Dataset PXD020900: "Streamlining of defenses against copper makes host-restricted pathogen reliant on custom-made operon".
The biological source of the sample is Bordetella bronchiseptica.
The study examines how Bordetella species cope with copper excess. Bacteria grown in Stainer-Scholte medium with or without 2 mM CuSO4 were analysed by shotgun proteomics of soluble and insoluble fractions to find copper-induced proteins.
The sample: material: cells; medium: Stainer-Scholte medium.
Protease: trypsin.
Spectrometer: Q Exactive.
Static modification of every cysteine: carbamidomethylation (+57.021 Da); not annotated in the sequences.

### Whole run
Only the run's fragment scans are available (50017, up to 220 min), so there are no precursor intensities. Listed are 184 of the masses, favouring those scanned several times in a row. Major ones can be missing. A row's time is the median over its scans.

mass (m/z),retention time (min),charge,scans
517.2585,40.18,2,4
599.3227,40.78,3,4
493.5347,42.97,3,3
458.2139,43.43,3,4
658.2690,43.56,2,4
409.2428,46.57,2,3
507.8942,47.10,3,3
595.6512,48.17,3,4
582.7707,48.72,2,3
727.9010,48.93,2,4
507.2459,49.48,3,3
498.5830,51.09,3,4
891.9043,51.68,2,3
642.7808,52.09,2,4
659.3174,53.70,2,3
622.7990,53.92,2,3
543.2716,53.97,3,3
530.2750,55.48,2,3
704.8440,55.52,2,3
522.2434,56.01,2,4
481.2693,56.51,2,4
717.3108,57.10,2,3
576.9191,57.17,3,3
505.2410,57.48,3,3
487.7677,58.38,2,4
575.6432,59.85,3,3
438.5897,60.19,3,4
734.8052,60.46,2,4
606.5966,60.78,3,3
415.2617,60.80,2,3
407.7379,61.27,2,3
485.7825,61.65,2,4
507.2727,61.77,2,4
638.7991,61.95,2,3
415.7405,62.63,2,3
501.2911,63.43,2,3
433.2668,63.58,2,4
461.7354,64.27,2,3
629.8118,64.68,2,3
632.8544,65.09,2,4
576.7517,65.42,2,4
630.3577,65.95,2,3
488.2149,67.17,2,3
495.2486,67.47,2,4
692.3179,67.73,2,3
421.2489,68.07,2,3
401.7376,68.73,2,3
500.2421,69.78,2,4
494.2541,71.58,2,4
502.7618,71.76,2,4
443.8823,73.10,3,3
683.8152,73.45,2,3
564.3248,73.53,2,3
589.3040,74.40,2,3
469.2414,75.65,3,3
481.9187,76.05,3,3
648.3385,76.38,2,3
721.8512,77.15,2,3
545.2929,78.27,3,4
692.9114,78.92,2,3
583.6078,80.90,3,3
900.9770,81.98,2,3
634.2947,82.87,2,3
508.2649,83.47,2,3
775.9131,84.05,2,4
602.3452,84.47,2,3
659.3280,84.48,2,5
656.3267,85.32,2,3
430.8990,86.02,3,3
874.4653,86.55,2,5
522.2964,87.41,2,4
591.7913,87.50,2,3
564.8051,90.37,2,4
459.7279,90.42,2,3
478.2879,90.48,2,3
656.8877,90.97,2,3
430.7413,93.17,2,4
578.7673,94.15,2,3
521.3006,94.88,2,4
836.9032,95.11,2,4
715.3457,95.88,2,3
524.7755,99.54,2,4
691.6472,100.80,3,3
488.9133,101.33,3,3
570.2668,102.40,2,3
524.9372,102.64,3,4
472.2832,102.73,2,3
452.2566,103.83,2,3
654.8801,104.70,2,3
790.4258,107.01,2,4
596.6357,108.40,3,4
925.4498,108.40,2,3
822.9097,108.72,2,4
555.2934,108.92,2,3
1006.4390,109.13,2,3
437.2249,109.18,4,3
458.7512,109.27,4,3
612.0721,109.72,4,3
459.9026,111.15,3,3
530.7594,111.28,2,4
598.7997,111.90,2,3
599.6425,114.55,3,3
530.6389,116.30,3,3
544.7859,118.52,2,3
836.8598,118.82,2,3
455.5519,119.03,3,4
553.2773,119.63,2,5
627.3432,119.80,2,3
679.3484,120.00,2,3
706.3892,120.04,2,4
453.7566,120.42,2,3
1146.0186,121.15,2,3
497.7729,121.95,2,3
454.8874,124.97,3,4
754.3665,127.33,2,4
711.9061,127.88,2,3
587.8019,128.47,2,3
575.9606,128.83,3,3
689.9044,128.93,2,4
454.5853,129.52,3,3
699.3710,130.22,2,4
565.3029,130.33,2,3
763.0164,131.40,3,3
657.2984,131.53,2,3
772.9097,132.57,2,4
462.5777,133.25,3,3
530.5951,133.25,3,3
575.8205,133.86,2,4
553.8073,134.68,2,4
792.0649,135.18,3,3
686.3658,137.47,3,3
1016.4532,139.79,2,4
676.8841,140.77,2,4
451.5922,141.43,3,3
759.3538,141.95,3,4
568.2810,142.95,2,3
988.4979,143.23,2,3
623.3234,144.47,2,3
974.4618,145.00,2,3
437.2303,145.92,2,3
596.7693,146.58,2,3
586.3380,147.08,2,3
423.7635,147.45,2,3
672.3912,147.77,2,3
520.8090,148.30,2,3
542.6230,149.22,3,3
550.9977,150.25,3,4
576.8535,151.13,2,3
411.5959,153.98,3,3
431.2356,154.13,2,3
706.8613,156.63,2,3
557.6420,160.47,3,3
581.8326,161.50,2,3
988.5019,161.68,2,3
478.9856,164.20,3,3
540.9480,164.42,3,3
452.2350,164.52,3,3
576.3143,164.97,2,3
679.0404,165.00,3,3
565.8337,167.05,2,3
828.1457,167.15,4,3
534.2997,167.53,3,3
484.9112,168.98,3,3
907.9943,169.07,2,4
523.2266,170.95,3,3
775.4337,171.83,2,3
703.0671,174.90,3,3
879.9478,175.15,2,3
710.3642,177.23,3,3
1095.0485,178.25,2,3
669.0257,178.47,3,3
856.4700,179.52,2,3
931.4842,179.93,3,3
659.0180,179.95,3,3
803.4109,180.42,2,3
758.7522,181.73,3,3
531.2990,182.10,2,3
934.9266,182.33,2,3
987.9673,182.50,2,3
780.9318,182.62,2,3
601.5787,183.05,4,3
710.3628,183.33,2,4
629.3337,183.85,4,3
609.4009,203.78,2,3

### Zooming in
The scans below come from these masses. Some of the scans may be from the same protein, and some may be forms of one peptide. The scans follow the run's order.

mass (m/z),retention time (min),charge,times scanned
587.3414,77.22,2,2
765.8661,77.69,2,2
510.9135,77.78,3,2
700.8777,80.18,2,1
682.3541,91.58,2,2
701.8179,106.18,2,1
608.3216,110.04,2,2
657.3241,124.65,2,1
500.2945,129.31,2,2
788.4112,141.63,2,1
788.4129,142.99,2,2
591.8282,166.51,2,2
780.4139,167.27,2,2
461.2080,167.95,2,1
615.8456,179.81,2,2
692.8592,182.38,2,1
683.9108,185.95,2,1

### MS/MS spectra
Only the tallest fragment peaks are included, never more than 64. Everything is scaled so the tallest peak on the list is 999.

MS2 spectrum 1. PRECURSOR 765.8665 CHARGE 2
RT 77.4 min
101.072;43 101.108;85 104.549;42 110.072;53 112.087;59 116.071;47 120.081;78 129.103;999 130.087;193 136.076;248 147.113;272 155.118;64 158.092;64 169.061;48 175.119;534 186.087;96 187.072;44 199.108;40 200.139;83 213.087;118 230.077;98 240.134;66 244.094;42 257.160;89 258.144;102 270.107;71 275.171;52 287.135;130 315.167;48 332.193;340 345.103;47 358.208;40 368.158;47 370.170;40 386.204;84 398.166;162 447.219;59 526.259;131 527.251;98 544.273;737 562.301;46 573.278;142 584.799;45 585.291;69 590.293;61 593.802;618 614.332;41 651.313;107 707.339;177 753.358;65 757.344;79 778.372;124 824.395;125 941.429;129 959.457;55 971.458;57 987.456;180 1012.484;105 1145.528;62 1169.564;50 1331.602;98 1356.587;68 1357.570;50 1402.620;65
Best match: KAGEGFYAYPDGQK
Certainty: 99%
Identified fragments:
| m/z | ion |
|---|---|
| 129.103 | y1-H2O |
| 544.273 | y5 |
| 332.193 | y3 |
| 147.113 | y1 |
| 136.076 | Y immonium |
| 130.087 | y1-NH3 |
| 987.456 | b9 |
| 707.339 | y6 |
| 398.166 | int PDGQ |
| 526.259 | y5-H2O |
| 941.429 | y8 |
| 824.395 | b8 |
| 778.372 | y7 |
| 213.087 | int PD |
| 258.144 | y2-NH3 |
| 527.251 | y5-NH3 |
| 1331.602 | y12 |
| 186.087 | int GQ |
| 257.160 | b3 |
| 101.108 | a1 |
| 386.204 | b4 |
| 200.139 | b2 |
| 757.344 | precursor-NH3²⁺ |
| 120.081 | F immonium |
| 270.107 | int PDG |
| 240.134 | b3-NH3 |
| 753.358 | b7 |
| 1402.620 | y13 |
| 158.092 | int GQ-CO |
| 1145.528 | y10 |
| 590.293 | b6 |
| 447.219 | y4 |
| 959.457 | a9 |
| 275.171 | y2 |
| 169.061 | int GE-H2O |
| 315.167 | y3-NH3 |
| 368.158 | int GFY |
| 562.301 | a6 |
| 187.072 | int GE |
| 101.072 | Q immonium |
| 244.094 | int GEG |
| 358.208 | a4 |

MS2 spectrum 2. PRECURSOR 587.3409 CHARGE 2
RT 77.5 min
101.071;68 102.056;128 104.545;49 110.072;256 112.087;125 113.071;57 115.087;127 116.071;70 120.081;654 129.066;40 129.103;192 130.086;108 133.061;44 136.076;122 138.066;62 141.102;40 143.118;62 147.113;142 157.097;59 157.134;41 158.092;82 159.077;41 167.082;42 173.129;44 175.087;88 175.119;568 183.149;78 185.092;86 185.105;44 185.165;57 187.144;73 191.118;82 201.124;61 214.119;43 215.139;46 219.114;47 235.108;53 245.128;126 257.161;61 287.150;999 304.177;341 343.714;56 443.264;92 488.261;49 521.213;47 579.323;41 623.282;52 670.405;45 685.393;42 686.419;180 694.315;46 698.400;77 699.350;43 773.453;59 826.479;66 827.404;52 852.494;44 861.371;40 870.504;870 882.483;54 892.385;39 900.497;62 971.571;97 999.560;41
Best match: FRPSPITTVR
Certainty: 99%
Identified fragments:
| m/z | ion |
|---|---|
| 287.150 | b2-NH3 |
| 870.504 | y8 |
| 120.081 | F immonium |
| 175.119 | y1 |
| 304.177 | b2 |
| 686.419 | y6 |
| 112.087 | R-NH3 immonium |
| 971.571 | a9 |
| 185.092 | int PS |
| 158.092 | y1-NH3 |
| 698.400 | b6 |
| 187.144 | int IT-CO |
| 900.497 | b8 |
| 257.161 | y2-NH3 |
| 201.124 | int TV |
| 157.097 | int PS-CO |
| 773.453 | y7 |
| 343.714 | y6²⁺ |
| 882.483 | b8-H2O |
| 488.261 | b4 |
| 215.139 | int IT |
| 670.405 | a6 |
| 852.494 | y8-H2O |
| 173.129 | int TV-CO |
| 167.082 | int PS-H2O |
| 999.560 | b9 |

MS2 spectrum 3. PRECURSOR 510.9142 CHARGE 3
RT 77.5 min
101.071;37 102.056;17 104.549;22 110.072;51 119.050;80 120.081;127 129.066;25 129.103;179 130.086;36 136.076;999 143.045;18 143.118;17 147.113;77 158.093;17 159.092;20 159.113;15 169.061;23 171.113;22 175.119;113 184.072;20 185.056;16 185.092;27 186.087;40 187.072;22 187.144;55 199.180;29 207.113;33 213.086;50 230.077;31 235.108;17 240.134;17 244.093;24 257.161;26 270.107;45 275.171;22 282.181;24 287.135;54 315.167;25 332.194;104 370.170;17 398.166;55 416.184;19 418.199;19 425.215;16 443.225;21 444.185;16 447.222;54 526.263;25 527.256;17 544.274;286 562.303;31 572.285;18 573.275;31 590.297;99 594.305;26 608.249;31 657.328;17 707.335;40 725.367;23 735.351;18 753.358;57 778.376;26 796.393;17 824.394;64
Same neutral mass as scan 1, in a different charge state and at about the same time. Recurring here: that scan's b8, y1, y2, y3, y4, y5, y6 and y7.
Best match: KAGEGFYAYPDGQK
Certainty: 99%
Identified fragments:
| m/z | ion |
|---|---|
| 136.076 | Y immonium |
| 544.274 | y5 |
| 129.103 | y1-H2O |
| 120.081 | b3-H2O²⁺ |
| 332.194 | y3 |
| 590.297 | b6 |
| 147.113 | y1 |
| 824.394 | b8 |
| 753.358 | b7 |
| 398.166 | int PDGQ |
| 447.222 | y4 |
| 287.135 | b6-NH3²⁺ |
| 213.086 | int PD |
| 270.107 | int PDG |
| 186.087 | int GQ |
| 707.335 | y6 |
| 101.071 | Q immonium |
| 130.086 | y1-NH3 |
| 207.113 | int YA-CO |
| 573.275 | y10²⁺ |
| 562.303 | a6 |
| 185.092 | b4-NH3²⁺ |
| 257.161 | b3 |
| 778.376 | y7 |
| 129.066 | int AG |
| 315.167 | y3-NH3 |
| 526.263 | y5-H2O |
| 244.093 | int GEG |
| 725.367 | a7 |
| 169.061 | int GE-H2O |
| 187.072 | int GE |
| 275.171 | y2 |
| 443.225 | b5 |
| 735.351 | b7-H2O |
| 572.285 | b6-H2O |
| 235.108 | int YA |
| 240.134 | b3-NH3 |
| 158.093 | int GQ-CO |
| 102.056 | E immonium |
| 425.215 | b5-H2O |

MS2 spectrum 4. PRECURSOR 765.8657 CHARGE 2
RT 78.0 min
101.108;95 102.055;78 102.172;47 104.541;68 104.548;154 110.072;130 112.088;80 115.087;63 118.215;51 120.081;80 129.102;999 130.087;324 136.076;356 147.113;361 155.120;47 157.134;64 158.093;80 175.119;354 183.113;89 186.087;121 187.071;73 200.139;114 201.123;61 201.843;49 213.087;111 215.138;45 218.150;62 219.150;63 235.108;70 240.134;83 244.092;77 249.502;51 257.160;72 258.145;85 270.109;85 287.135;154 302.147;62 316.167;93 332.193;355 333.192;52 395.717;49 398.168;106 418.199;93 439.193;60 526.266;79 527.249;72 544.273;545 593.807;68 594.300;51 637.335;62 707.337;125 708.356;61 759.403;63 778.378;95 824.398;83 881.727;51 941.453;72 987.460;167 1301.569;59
Same precursor as scan 1. The peaks in common include scan 1's b3, b8, b9, y1, y3, y5, y6 and y7.
Best match: KAGEGFYAYPDGQK
Certainty: 99%
Identified fragments:
| m/z | ion |
|---|---|
| 129.102 | y1-H2O |
| 544.273 | y5 |
| 147.113 | y1 |
| 136.076 | Y immonium |
| 332.193 | y3 |
| 130.087 | y1-NH3 |
| 987.460 | b9 |
| 707.337 | y6 |
| 186.087 | int GQ |
| 200.139 | b2 |
| 213.087 | int PD |
| 398.168 | int PDGQ |
| 101.108 | a1 |
| 778.378 | y7 |
| 183.113 | b2-NH3 |
| 258.145 | y2-NH3 |
| 270.109 | int PDG |
| 824.398 | b8 |
| 240.134 | b3-NH3 |
| 158.093 | int GQ-CO |
| 120.081 | F immonium |
| 526.266 | y5-H2O |
| 102.055 | E immonium |
| 244.092 | int GEG |
| 187.071 | int GE |
| 257.160 | b3 |
| 527.249 | y5-NH3 |
| 235.108 | int YA |

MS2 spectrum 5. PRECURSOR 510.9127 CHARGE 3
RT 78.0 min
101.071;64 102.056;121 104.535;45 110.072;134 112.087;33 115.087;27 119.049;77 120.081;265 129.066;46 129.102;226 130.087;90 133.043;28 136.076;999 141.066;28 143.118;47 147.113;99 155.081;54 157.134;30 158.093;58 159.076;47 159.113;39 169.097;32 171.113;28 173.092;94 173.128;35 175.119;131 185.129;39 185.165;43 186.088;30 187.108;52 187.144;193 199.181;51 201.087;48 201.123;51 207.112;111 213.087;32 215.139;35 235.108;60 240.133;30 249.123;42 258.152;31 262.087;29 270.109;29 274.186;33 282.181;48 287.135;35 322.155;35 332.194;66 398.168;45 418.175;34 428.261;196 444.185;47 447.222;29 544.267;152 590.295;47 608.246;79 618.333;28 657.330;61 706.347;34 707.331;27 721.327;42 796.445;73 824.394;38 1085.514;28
The same neutral mass as scan 4, at another charge and at about the same time. The peaks in common include that scan's b8, y1, y3 and y6.
Best match: KAGEGFYAYPDGQK
Certainty: 90%
Identified fragments:
| m/z | ion |
|---|---|
| 136.076 | Y immonium |
| 120.081 | b3-H2O²⁺ |
| 129.102 | y1-H2O |
| 102.056 | E immonium |
| 147.113 | y1 |
| 130.087 | y1-NH3 |
| 332.194 | y3 |
| 101.071 | Q immonium |
| 590.295 | b6 |
| 398.168 | int PDGQ |
| 824.394 | b8 |
| 287.135 | b6-NH3²⁺ |
| 240.133 | b3-NH3 |
| 447.222 | y4 |
| 270.109 | int PDG |
| 707.331 | y6 |

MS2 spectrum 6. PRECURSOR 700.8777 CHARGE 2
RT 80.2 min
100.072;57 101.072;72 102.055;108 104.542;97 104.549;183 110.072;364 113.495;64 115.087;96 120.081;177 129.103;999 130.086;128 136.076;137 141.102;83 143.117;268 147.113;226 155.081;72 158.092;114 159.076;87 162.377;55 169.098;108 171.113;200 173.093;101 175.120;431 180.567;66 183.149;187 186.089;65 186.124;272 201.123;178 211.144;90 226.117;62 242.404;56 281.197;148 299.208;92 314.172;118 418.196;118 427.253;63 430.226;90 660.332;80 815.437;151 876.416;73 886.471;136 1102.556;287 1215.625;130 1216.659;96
Best match: GKLSEADAQAALAR
Certainty: 90%
Identified fragments:
| m/z | ion |
|---|---|
| 175.120 | y1 |
| 1102.556 | y11 |
| 186.124 | b2 |
| 815.437 | y8 |
| 281.197 | b3-H2O |
| 886.471 | y9 |
| 1215.625 | y12 |
| 158.092 | y1-NH3 |
| 169.098 | b2-NH3 |
| 102.055 | E immonium |
| 299.208 | b3 |
| 101.072 | Q immonium |

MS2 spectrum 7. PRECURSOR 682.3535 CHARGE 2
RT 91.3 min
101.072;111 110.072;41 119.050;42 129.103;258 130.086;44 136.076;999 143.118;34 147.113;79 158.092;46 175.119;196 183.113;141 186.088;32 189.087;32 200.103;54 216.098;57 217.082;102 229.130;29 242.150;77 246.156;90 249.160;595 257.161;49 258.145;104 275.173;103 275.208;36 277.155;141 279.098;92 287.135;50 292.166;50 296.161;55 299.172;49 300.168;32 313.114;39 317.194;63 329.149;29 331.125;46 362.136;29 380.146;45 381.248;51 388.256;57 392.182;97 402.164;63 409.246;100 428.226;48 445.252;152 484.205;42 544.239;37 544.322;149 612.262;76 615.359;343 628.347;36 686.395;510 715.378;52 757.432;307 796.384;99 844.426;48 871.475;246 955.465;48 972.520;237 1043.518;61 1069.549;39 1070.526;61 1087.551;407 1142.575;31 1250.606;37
Best match: LYDTNAAAVQAAR
Certainty: 99%
Identified fragments:
| m/z | ion |
|---|---|
| 136.076 | Y immonium |
| 249.160 | a2 |
| 686.395 | y7 |
| 1087.551 | y11 |
| 615.359 | y6 |
| 757.432 | y8 |
| 871.475 | y9 |
| 972.520 | y10 |
| 175.119 | y1 |
| 445.252 | y4 |
| 544.322 | y5 |
| 277.155 | b2 |
| 101.072 | Q immonium |
| 217.082 | int DT |
| 392.182 | b3 |
| 279.098 | int YD |
| 246.156 | y2 |
| 242.150 | int AAV |
| 402.164 | int DTNA |
| 317.194 | y3 |
| 1070.526 | y11-NH3 |
| 216.098 | int TN |
| 200.103 | int QA |
| 287.135 | int TNA |
| 299.172 | int AVQ |
| 428.226 | y4-NH3 |
| 331.125 | int DTN |
| 158.092 | y1-NH3 |
| 380.146 | int YDT |
| 1069.549 | y11-H2O |
| 313.114 | int DTN-H2O |
| 1250.606 | y12 |
| 189.087 | int DT-CO |
| 300.168 | y3-NH3 |
| 186.088 | int NA |
| 229.130 | y2-NH3 |
| 362.136 | int YDT-H2O |

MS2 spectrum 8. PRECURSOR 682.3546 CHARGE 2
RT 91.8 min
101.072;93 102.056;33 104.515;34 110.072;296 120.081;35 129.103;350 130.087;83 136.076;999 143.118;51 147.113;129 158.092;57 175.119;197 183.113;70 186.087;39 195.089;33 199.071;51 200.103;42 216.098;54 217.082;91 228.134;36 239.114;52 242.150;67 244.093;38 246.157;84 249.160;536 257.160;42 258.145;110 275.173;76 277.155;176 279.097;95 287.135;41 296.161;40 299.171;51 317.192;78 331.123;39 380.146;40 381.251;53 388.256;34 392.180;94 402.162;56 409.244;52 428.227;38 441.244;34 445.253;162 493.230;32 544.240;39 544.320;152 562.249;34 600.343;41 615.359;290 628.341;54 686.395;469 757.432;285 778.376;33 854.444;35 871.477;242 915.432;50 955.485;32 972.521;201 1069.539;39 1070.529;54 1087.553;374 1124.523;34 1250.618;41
Same precursor as scan 7. Shared peaks include that scan's y5, y6, y7, y8, y9, y10, y11 and y12.
Best match: LYDTNAAAVQAAR
Certainty: 99%
Identified fragments:
| m/z | ion |
|---|---|
| 136.076 | Y immonium |
| 249.160 | a2 |
| 686.395 | y7 |
| 1087.553 | y11 |
| 615.359 | y6 |
| 757.432 | y8 |
| 871.477 | y9 |
| 972.521 | y10 |
| 175.119 | y1 |
| 277.155 | b2 |
| 445.253 | y4 |
| 544.320 | y5 |
| 279.097 | int YD |
| 392.180 | b3 |
| 101.072 | Q immonium |
| 217.082 | int DT |
| 246.157 | y2 |
| 317.192 | y3 |
| 242.150 | int AAV |
| 158.092 | y1-NH3 |
| 402.162 | int DTNA |
| 1070.529 | y11-NH3 |
| 216.098 | int TN |
| 299.171 | int AVQ |
| 199.071 | int DT-H2O |
| 200.103 | int QA |
| 287.135 | int TNA |
| 1250.618 | y12 |
| 380.146 | int YDT |
| 331.123 | int DTN |
| 186.087 | int NA |
| 1069.539 | y11-H2O |
| 428.227 | y4-NH3 |
| 228.134 | int VQ |
| 854.444 | y9-NH3 |
| 493.230 | b4 |

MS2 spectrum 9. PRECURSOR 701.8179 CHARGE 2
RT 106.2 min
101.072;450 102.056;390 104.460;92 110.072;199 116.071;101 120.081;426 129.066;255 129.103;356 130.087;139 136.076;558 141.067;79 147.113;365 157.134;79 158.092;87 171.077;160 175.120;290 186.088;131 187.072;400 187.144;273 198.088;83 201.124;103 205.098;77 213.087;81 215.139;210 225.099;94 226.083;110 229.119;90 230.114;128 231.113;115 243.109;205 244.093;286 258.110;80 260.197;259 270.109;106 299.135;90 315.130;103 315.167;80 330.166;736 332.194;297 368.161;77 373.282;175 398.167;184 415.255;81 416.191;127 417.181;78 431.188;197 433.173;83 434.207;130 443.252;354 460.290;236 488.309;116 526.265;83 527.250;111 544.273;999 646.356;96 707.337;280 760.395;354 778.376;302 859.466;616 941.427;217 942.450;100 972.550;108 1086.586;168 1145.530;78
Compared with scan 5, the neutral mass is about 128.10 Da lighter. Recurring here: scan 5's y1, y3 and y6.
Best match: AGEGFYAYPDGQK
Certainty: 99%
Identified fragments:
| m/z | ion |
|---|---|
| 544.273 | y5 |
| 136.076 | Y immonium |
| 101.072 | a2 |
| 120.081 | F immonium |
| 102.056 | E immonium |
| 147.113 | y1 |
| 129.103 | y1-H2O |
| 778.376 | y7 |
| 332.194 | y3 |
| 244.093 | int GEG |
| 707.337 | y6 |
| 129.066 | b2 |
| 398.167 | int PDGQ |
| 130.087 | y1-NH3 |
| 230.114 | a3 |
| 527.250 | y5-NH3 |
| 226.083 | int GEG-H2O |
| 270.109 | int PDG |
| 315.130 | b4 |
| 526.265 | y5-H2O |
| 433.173 | int YPDG |
| 315.167 | y3-NH3 |
| 258.110 | b3 |
| 1145.530 | y10 |
| 368.161 | int GFY |
Apparently also in the isolation window: STQNIVNADTLAR [z=2] - y1 175.120, b4 431.188, y4 460.290, y6 646.356, y7 760.395, y8 859.466, y9 972.550, y10 1086.586

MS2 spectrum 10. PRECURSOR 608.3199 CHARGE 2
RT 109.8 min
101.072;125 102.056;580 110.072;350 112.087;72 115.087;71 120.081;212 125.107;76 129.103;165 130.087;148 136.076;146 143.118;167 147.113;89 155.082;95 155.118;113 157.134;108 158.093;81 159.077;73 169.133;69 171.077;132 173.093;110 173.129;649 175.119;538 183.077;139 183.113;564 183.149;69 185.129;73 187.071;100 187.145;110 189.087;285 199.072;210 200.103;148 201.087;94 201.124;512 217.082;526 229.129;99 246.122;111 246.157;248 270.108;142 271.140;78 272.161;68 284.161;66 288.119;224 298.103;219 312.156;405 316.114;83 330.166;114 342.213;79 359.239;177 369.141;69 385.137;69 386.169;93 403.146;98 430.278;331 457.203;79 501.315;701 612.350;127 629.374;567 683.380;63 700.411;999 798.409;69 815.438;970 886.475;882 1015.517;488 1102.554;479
Against scan 6, this peptide measures about 185.12 Da lighter. Shared peaks include that scan's y1, y8, y9 and y11.
Best match: LSEADAQAALAR
Certainty: 99%
Identified fragments:
| m/z | ion |
|---|---|
| 700.411 | y7 |
| 815.438 | y8 |
| 886.475 | y9 |
| 501.315 | y5 |
| 173.129 | a2 |
| 102.056 | E immonium |
| 629.374 | y6 |
| 183.113 | b2-H2O |
| 175.119 | y1 |
| 217.082 | int SE |
| 201.124 | b2 |
| 1015.517 | y10 |
| 1102.554 | y11 |
| 312.156 | b3-H2O |
| 430.278 | y4 |
| 189.087 | int SE-CO |
| 246.157 | y2 |
| 288.119 | int SEA |
| 298.103 | int EAD-H2O |
| 199.072 | int SE-H2O |
| 359.239 | y3 |
| 200.103 | int AQ |
| 270.108 | int SEA-H2O |
| 183.077 | int EA-H2O |
| 612.350 | y6-NH3 |
| 101.072 | Q immonium |
| 330.166 | b3 |
| 173.093 | int EA-CO |
| 157.134 | int AL-CO |
| 187.071 | int AD |
| 229.129 | y2-NH3 |
| 403.146 | int SEAD |
| 201.087 | int EA |
| 386.169 | int ADAQ |
| 316.114 | int EAD |
| 158.093 | y1-NH3 |
| 342.213 | y3-NH3 |
| 271.140 | int AQA |
| 159.077 | int AD-CO |
| 185.129 | int AL |
| 112.087 | R-NH3 immonium |
| 798.409 | y8-NH3 |
| 683.380 | y7-NH3 |

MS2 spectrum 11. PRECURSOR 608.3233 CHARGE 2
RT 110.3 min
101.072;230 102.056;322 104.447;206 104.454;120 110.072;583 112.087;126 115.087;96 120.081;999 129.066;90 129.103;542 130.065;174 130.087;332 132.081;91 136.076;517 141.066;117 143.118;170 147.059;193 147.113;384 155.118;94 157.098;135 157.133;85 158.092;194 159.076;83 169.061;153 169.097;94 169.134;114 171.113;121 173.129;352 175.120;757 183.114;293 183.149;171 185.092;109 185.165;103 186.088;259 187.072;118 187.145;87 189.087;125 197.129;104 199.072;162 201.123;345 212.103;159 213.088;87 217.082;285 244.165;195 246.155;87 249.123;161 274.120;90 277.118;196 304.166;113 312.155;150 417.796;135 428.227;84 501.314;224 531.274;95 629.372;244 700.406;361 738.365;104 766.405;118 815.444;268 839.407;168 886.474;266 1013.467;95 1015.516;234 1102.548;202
Same precursor as scan 10. The peaks in common include that scan's y2, y5, y6, y7, y8, y9, y10 and y11.
Best match: LSEADAQAALAR
Certainty: 99%
Identified fragments:
| m/z | ion |
|---|---|
| 175.120 | y1 |
| 700.406 | y7 |
| 173.129 | a2 |
| 201.123 | b2 |
| 102.056 | E immonium |
| 183.114 | b2-H2O |
| 815.444 | y8 |
| 886.474 | y9 |
| 629.372 | y6 |
| 1015.516 | y10 |
| 101.072 | Q immonium |
| 501.314 | y5 |
| 1102.548 | y11 |
| 158.092 | y1-NH3 |
| 312.155 | b3-H2O |
| 112.087 | R-NH3 immonium |
| 246.155 | y2 |

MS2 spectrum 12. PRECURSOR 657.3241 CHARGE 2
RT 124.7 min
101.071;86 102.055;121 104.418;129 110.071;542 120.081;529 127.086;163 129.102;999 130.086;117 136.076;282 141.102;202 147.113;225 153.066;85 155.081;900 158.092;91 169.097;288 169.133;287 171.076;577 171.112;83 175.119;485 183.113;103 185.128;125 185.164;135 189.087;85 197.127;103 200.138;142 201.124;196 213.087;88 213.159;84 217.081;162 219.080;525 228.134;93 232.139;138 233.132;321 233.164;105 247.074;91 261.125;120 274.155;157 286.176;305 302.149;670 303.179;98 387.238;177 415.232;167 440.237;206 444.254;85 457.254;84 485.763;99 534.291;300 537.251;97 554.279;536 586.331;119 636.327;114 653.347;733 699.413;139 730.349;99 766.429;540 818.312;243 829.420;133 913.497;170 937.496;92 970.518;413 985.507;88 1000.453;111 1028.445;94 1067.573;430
Best match: DMPGFIVNHAGR
Certainty: 99%
Identified fragments:
| m/z | ion |
|---|---|
| 155.081 | int PG |
| 653.347 | y6 |
| 302.149 | int PGF |
| 110.071 | H immonium |
| 766.429 | y7 |
| 554.279 | y5 |
| 120.081 | F immonium |
| 219.080 | a2 |
| 175.119 | y1 |
| 1067.573 | y10 |
| 970.518 | y9 |
| 534.291 | y10²⁺ |
| 440.237 | y4 |
| 913.497 | y8 |
| 415.232 | int PGFI |
| 127.086 | int PG-CO |
| 232.139 | y2 |
| 185.164 | int IV-CO |
| 636.327 | y6-NH3 |
| 485.763 | y9²⁺ |
| 303.179 | y3 |
| 537.251 | y5-NH3 |
| 158.092 | y1-NH3 |
| 247.074 | b2 |
| 457.254 | y8²⁺ |
| 213.159 | int IV |

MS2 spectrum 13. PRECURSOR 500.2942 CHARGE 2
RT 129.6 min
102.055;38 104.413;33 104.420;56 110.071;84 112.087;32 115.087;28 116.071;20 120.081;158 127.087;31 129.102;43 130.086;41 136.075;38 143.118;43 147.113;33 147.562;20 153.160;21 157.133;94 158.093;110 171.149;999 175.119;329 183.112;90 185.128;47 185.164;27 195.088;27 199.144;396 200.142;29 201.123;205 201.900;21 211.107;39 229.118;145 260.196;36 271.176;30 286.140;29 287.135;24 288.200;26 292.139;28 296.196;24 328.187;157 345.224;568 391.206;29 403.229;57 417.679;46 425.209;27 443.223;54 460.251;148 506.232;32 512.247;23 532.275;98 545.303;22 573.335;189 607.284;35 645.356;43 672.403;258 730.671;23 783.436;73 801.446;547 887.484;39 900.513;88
Best match: VVEVIDGLR
Certainty: 99%
Identified fragments:
| m/z | ion |
|---|---|
| 171.149 | a2 |
| 345.224 | y3 |
| 801.446 | y7 |
| 199.144 | b2 |
| 175.119 | y1 |
| 672.403 | y6 |
| 201.123 | int VE-CO |
| 573.335 | y5 |
| 328.187 | b3 |
| 460.251 | y4 |
| 229.118 | int VE |
| 158.093 | y1-NH3 |
| 900.513 | y8 |
| 783.436 | y7-H2O |
| 443.223 | y4-NH3 |
| 211.107 | int VE-H2O |
| 102.055 | E immonium |
| 112.087 | R-NH3 immonium |
| 271.176 | y2-NH3 |
| 286.140 | int IDG |
| 288.200 | y2 |

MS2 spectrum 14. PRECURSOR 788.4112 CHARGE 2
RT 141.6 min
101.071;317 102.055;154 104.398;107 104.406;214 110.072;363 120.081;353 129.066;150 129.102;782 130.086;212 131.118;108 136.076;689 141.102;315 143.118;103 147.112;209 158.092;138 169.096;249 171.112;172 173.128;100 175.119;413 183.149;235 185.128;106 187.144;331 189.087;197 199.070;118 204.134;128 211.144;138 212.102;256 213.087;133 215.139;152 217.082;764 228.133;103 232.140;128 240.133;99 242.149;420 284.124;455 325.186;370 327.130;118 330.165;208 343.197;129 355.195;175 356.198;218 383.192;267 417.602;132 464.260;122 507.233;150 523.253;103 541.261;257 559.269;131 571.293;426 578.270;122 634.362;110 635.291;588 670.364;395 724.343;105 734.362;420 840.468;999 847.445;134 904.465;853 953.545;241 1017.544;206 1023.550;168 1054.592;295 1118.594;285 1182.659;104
Best match: SEIQTIGIVGAGAM(ox)GR
Certainty: 99%
Identified fragments:
| m/z | ion |
|---|---|
| 840.468 | y10-CH4SO |
| 904.465 | y10 |
| 217.082 | b2 |
| 635.291 | y7 |
| 571.293 | y7-CH4SO |
| 734.362 | y8 |
| 175.119 | y1 |
| 670.364 | y8-CH4SO |
| 325.186 | int IQT-H2O |
| 101.071 | Q immonium |
| 1054.592 | y12-CH4SO |
| 1118.594 | y12 |
| 541.261 | b5-H2O |
| 953.545 | y11-CH4SO |
| 330.165 | b3 |
| 1017.544 | y11 |
| 189.087 | a2 |
| 102.055 | E immonium |
| 507.233 | y5 |
| 158.092 | y1-NH3 |
| 847.445 | y9 |
| 559.269 | b5 |
| 343.197 | int IQT |
| 232.140 | y2 |
| 578.270 | y6 |
| 199.070 | b2-H2O |
| 1182.659 | y13-CH4SO |
| 228.133 | int VGA |

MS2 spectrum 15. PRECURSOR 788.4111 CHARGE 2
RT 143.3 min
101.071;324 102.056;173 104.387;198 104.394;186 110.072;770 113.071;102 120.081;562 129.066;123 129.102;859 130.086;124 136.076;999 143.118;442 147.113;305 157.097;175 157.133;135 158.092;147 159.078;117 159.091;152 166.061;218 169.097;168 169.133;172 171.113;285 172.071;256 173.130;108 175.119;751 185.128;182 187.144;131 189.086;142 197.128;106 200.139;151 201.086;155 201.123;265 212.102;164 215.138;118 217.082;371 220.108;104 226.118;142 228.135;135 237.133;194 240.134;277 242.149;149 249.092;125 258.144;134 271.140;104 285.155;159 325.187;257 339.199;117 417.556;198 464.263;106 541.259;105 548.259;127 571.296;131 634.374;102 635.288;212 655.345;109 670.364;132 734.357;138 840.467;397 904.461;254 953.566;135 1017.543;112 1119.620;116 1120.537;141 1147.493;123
Same precursor as scan 14, but 2 min later. The peaks in common include scan 14's b2, y1, y7, y8, y10 and y11.
Best match: SEIQTIGIVGAGAM(ox)GR
Certainty: 90%
Identified fragments:
| m/z | ion |
|---|---|
| 175.119 | y1 |
| 840.467 | y10-CH4SO |
| 217.082 | b2 |
| 101.071 | Q immonium |
| 904.461 | y10 |
| 635.288 | y7 |
| 102.056 | E immonium |
| 158.092 | y1-NH3 |
| 189.086 | a2 |
| 734.357 | y8 |
| 1017.543 | y11 |
| 541.259 | b5-H2O |

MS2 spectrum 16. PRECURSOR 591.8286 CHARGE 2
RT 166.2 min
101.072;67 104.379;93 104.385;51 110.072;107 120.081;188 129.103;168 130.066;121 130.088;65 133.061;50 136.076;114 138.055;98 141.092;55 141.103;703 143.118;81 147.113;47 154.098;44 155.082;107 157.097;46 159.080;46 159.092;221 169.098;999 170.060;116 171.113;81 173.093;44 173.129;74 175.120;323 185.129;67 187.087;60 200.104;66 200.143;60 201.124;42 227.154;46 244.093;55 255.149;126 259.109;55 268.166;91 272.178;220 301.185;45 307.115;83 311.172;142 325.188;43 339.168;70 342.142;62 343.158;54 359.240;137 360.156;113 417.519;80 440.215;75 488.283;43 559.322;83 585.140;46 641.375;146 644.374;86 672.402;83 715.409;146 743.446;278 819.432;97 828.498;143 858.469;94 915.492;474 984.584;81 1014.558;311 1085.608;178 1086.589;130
Best match: PAVGDALAELAR
Certainty: 99%
Identified fragments:
| m/z | ion |
|---|---|
| 169.098 | b2 |
| 141.103 | a2 |
| 915.492 | y9 |
| 175.120 | y1 |
| 1014.558 | y10 |
| 743.446 | y7 |
| 1085.608 | y11 |
| 129.103 | int VG-CO |
| 359.240 | y3 |
| 858.469 | y8 |
| 268.166 | b3 |
| 559.322 | y5 |
| 672.402 | y6 |
| 171.113 | int AV |
| 143.118 | int AV-CO |
| 440.215 | b5 |
| 185.129 | int AL |
| 244.093 | int GDA |
| 157.097 | int VG |
| 325.188 | b4 |
| 488.283 | y4 |

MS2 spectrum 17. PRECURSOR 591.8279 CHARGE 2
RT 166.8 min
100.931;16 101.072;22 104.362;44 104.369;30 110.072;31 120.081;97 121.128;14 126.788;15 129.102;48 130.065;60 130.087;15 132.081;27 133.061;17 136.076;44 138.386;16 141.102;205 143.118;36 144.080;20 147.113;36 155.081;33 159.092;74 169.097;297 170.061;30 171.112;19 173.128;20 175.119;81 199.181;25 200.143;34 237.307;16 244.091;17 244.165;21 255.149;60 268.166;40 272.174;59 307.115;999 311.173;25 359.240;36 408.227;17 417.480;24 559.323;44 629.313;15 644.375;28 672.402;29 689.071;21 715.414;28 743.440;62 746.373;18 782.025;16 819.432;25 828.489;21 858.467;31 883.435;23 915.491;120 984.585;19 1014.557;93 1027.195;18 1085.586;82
The same precursor as scan 16. The peaks in common include scan 16's y3, y5, y6, y7, y8, y9, y10 and y11.
Best match: PAVGDALAELAR
Certainty: 99%
Identified fragments:
| m/z | ion |
|---|---|
| 169.097 | b2 |
| 141.102 | a2 |
| 915.491 | y9 |
| 1014.557 | y10 |
| 1085.586 | y11 |
| 175.119 | y1 |
| 743.440 | y7 |
| 559.323 | y5 |
| 268.166 | b3 |
| 359.240 | y3 |
| 858.467 | y8 |
| 672.402 | y6 |
| 244.091 | int GDA |

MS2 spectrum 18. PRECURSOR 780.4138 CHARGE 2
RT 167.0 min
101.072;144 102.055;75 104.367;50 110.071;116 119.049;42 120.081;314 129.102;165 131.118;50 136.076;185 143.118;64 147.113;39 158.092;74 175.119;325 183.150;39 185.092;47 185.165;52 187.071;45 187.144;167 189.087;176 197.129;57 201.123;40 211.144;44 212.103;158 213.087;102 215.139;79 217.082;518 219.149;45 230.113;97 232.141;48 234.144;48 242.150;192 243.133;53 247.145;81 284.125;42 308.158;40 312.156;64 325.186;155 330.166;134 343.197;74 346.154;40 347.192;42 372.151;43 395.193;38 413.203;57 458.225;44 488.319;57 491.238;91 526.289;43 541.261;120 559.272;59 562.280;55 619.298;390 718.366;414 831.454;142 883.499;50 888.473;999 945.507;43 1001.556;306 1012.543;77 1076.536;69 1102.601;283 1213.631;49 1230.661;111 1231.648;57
Against scan 15, the neutral mass is about 15.99 Da lighter. The peaks in common include that scan's b2 and y1. Moved by the same mass: that scan's y7 to 619.298, y8 to 718.366, y10 to 888.473, y11 to 1001.556.
Best match: SEIQTIGIVGAGAMGR
Certainty: 99%
Identified fragments:
| m/z | ion |
|---|---|
| 888.473 | y10 |
| 217.082 | b2 |
| 718.366 | y8 |
| 619.298 | y7 |
| 175.119 | y1 |
| 1001.556 | y11 |
| 1102.601 | y12 |
| 242.150 | int IQ |
| 189.087 | a2 |
| 187.144 | int TI-CO |
| 212.103 | int QT-H2O |
| 325.186 | int IQT-H2O |
| 101.072 | Q immonium |
| 831.454 | y9 |
| 330.166 | b3 |
| 541.261 | b5-H2O |
| 1230.661 | y13 |
| 230.113 | int QT |
| 491.238 | y5 |
| 215.139 | int TI |
| 102.055 | E immonium |
| 158.092 | y1-NH3 |
| 343.197 | int IQT |
| 312.156 | b3-H2O |
| 559.272 | b5 |
| 197.129 | int TI-H2O |
| 562.280 | y6 |
| 243.133 | int EI |
| 1213.631 | y13-NH3 |
| 232.141 | y2 |
| 458.225 | b4 |
| 346.154 | y3-NH3 |

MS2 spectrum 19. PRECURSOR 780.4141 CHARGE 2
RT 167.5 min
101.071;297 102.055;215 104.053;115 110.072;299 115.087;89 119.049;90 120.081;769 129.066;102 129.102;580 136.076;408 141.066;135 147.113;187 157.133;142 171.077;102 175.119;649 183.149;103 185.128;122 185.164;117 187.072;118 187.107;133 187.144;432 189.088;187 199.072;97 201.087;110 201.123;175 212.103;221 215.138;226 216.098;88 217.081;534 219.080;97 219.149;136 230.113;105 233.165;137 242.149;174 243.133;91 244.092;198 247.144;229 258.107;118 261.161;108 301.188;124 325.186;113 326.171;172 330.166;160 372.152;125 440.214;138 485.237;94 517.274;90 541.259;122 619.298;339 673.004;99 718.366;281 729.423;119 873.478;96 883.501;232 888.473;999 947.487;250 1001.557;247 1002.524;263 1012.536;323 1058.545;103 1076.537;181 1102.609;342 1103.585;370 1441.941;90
Same precursor as scan 18. Recurring here: that scan's b2, b3, y1, y7, y8, y10, y11 and y12.
Best match: SEIQTIGIVGAGAMGR
Certainty: 99%
Identified fragments:
| m/z | ion |
|---|---|
| 888.473 | y10 |
| 175.119 | y1 |
| 217.081 | b2 |
| 1102.609 | y12 |
| 619.298 | y7 |
| 101.071 | Q immonium |
| 718.366 | y8 |
| 1001.557 | y11 |
| 102.055 | E immonium |
| 189.088 | a2 |
| 330.166 | b3 |
| 440.214 | b4-H2O |
| 541.259 | b5-H2O |
| 104.053 | M immonium |
| 199.072 | b2-H2O |
Apparently also in the isolation window: AGENIEAM(ox)IVNIDR [z=2] - b2 129.066, b3 258.107, b4 372.152, b5 485.237, y4 517.274, y6 729.423, y9 1076.537

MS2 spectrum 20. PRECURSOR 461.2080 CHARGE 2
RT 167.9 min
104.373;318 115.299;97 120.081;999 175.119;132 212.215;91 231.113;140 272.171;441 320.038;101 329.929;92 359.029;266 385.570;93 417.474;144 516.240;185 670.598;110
Best match: (pyro)-QFFDEPR
Certainty: 99%
Identified fragments:
| m/z | ion |
|---|---|
| 120.081 | F immonium |
| 272.171 | y2 |
| 516.240 | y4 |
| 231.113 | a2 |
| 175.119 | y1 |

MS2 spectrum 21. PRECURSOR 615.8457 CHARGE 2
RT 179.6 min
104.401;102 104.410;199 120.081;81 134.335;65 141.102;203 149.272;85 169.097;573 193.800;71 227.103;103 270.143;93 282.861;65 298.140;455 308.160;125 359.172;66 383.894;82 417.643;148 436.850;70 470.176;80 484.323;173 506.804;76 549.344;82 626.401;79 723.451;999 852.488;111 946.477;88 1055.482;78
Best match: (pyro)-QVPAEPAAPVLR
Certainty: 90%
Identified fragments:
| m/z | ion |
|---|---|
| 723.451 | y7 |
| 298.140 | int PAE |
| 484.323 | y4 |
| 308.160 | b3 |
| 852.488 | y8 |
| 549.344 | int PAAPVL |
| 626.401 | y6 |

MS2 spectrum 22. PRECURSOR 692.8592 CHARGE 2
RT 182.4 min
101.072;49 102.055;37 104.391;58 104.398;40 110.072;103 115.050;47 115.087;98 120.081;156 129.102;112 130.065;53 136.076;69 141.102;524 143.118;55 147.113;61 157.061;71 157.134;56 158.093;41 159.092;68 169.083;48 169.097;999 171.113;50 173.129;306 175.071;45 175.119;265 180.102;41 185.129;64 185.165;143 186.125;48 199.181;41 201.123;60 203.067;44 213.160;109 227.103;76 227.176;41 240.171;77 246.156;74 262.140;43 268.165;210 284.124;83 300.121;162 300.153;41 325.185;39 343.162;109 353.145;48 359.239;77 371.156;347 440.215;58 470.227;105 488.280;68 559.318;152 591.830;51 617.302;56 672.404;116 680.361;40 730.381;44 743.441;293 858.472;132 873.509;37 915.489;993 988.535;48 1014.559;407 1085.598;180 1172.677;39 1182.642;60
Relative to scan 16, this peptide measures about 202.06 Da heavier. The peaks in common include that scan's y4, y5, y6, y7, y8, y9, y10 and y11. Shifted by that mass: scan 16's b2 to 371.156 (b4 here), b3 to 470.227 (b5 here).
Best match: SDPAVGDALAELAR
Certainty: 99%
Identified fragments:
| m/z | ion |
|---|---|
| 169.097 | int PA |
| 915.489 | y9 |
| 141.102 | int PA-CO |
| 1014.559 | y10 |
| 371.156 | b4 |
| 743.441 | y7 |
| 175.119 | y1 |
| 268.165 | int PAV |
| 1085.598 | y11 |
| 300.121 | b3 |
| 559.318 | y5 |
| 858.472 | y8 |
| 672.404 | y6 |
| 343.162 | a4 |
| 470.227 | b5 |
| 284.124 | int DPA |
| 359.239 | y3 |
| 246.156 | y2 |
| 488.280 | y4 |
| 185.129 | int AL |
| 1182.642 | y12 |
| 440.215 | int PAVGD |
| 157.134 | int AL-CO |
| 143.118 | int AV-CO |
| 591.830 | y12²⁺ |
| 171.113 | int AV |
| 353.145 | b4-H2O |
| 175.071 | a2 |
| 203.067 | b2 |
| 300.153 | int DAL |
| 158.093 | y1-NH3 |
| 325.185 | int PAVG |
| 102.055 | E immonium |

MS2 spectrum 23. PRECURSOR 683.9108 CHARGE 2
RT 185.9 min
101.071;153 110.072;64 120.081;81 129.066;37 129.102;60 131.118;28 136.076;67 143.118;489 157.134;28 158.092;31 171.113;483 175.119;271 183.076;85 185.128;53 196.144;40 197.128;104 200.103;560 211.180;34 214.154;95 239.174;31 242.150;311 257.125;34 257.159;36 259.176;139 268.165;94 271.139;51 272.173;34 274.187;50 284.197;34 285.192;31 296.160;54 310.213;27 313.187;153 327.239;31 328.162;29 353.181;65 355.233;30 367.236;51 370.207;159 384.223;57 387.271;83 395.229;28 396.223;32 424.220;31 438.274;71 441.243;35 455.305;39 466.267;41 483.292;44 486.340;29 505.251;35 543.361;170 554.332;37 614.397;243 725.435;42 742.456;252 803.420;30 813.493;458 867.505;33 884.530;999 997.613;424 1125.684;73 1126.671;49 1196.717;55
Best match: GIAQIAAQAGVLVR
Certainty: 99%
Identified fragments:
| m/z | ion |
|---|---|
| 884.530 | y9 |
| 200.103 | int AQ |
| 143.118 | a2 |
| 171.113 | b2 |
| 813.493 | y8 |
| 997.613 | y10 |
| 242.150 | b3 |
| 175.119 | y1 |
| 742.456 | y7 |
| 614.397 | y6 |
| 543.361 | y5 |
| 370.207 | b4 |
| 101.071 | Q immonium |
| 313.187 | int IAQ |
| 214.154 | a3 |
| 387.271 | y3 |
| 353.181 | b4-NH3 |
| 384.223 | int AQIA |
| 1196.717 | y12 |
| 185.128 | int IA |
| 271.139 | int AAQ |
| 274.187 | y2 |
| 483.292 | b5 |
| 725.435 | y7-NH3 |
| 466.267 | b5-NH3 |
| 129.066 | int AG |
| 554.332 | b6 |
| 257.159 | y2-NH3 |
| 257.125 | int QAG |
| 867.505 | y9-NH3 |
| 158.092 | y1-NH3 |
| 486.340 | y4 |
| 328.162 | int AQAG |
| 157.134 | int IA-CO |

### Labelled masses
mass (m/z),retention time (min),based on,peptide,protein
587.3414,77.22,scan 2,FRPSPITTVR,"3-hydroxyacyl-CoA dehydrogenase, NAD binding domain protein (A0ABR4RMZ7)"
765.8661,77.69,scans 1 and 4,KAGEGFYAYPDGQK,"3-hydroxyacyl-CoA dehydrogenase, NAD binding domain protein (A0ABR4RMZ7)"
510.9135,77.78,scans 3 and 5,KAGEGFYAYPDGQK,"3-hydroxyacyl-CoA dehydrogenase, NAD binding domain protein (A0ABR4RMZ7)"
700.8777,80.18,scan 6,GKLSEADAQAALAR,"3-hydroxyacyl-CoA dehydrogenase, NAD binding domain protein (A0ABR4RMZ7)"
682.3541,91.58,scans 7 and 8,LYDTNAAAVQAAR,"3-hydroxyacyl-CoA dehydrogenase, NAD binding domain protein (A0ABR4RMZ7)"
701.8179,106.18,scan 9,AGEGFYAYPDGQK,"3-hydroxyacyl-CoA dehydrogenase, NAD binding domain protein (A0ABR4RMZ7)"
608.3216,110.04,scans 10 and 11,LSEADAQAALAR,"3-hydroxyacyl-CoA dehydrogenase, NAD binding domain protein (A0ABR4RMZ7)"
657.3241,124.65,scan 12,DMPGFIVNHAGR,"3-hydroxyacyl-CoA dehydrogenase, NAD binding domain protein (A0ABR4RMZ7)"
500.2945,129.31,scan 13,VVEVIDGLR,"3-hydroxyacyl-CoA dehydrogenase, NAD binding domain protein (A0ABR4RMZ7)"
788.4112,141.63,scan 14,SEIQTIGIVGAGAM(ox)GR,"3-hydroxyacyl-CoA dehydrogenase, NAD binding domain protein (A0ABR4RMZ7)"
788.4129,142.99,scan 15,SEIQTIGIVGAGAM(ox)GR,"3-hydroxyacyl-CoA dehydrogenase, NAD binding domain protein (A0ABR4RMZ7)"
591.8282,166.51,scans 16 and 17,PAVGDALAELAR,"3-hydroxyacyl-CoA dehydrogenase, NAD binding domain protein (A0ABR4RMZ7)"
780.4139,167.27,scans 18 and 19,SEIQTIGIVGAGAMGR,"3-hydroxyacyl-CoA dehydrogenase, NAD binding domain protein (A0ABR4RMZ7)"
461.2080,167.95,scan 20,(pyro)-QFFDEPR,"3-hydroxyacyl-CoA dehydrogenase, NAD binding domain protein (A0ABR4RMZ7)"
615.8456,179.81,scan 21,(pyro)-QVPAEPAAPVLR,"3-hydroxyacyl-CoA dehydrogenase, NAD binding domain protein (A0ABR4RMZ7)"
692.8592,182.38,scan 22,SDPAVGDALAELAR,"3-hydroxyacyl-CoA dehydrogenase, NAD binding domain protein (A0ABR4RMZ7)"
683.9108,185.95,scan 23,GIAQIAAQAGVLVR,"3-hydroxyacyl-CoA dehydrogenase, NAD binding domain protein (A0ABR4RMZ7)"

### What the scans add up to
- Scans 1, 2, 3, 4, 5, 6, 7, 8, 9, 10, 11, 12, 13, 14, 15, 16, 17, 18, 19, 20, 21, 22 and 23: 14 peptides of 3-hydroxyacyl-CoA dehydrogenase, NAD binding domain protein (L490_4408, A0ABR4RMZ7). These scans cover residues 2-44, 58-71, 151-173, 184-195, 251-267 and 276-301 of its 504 residues.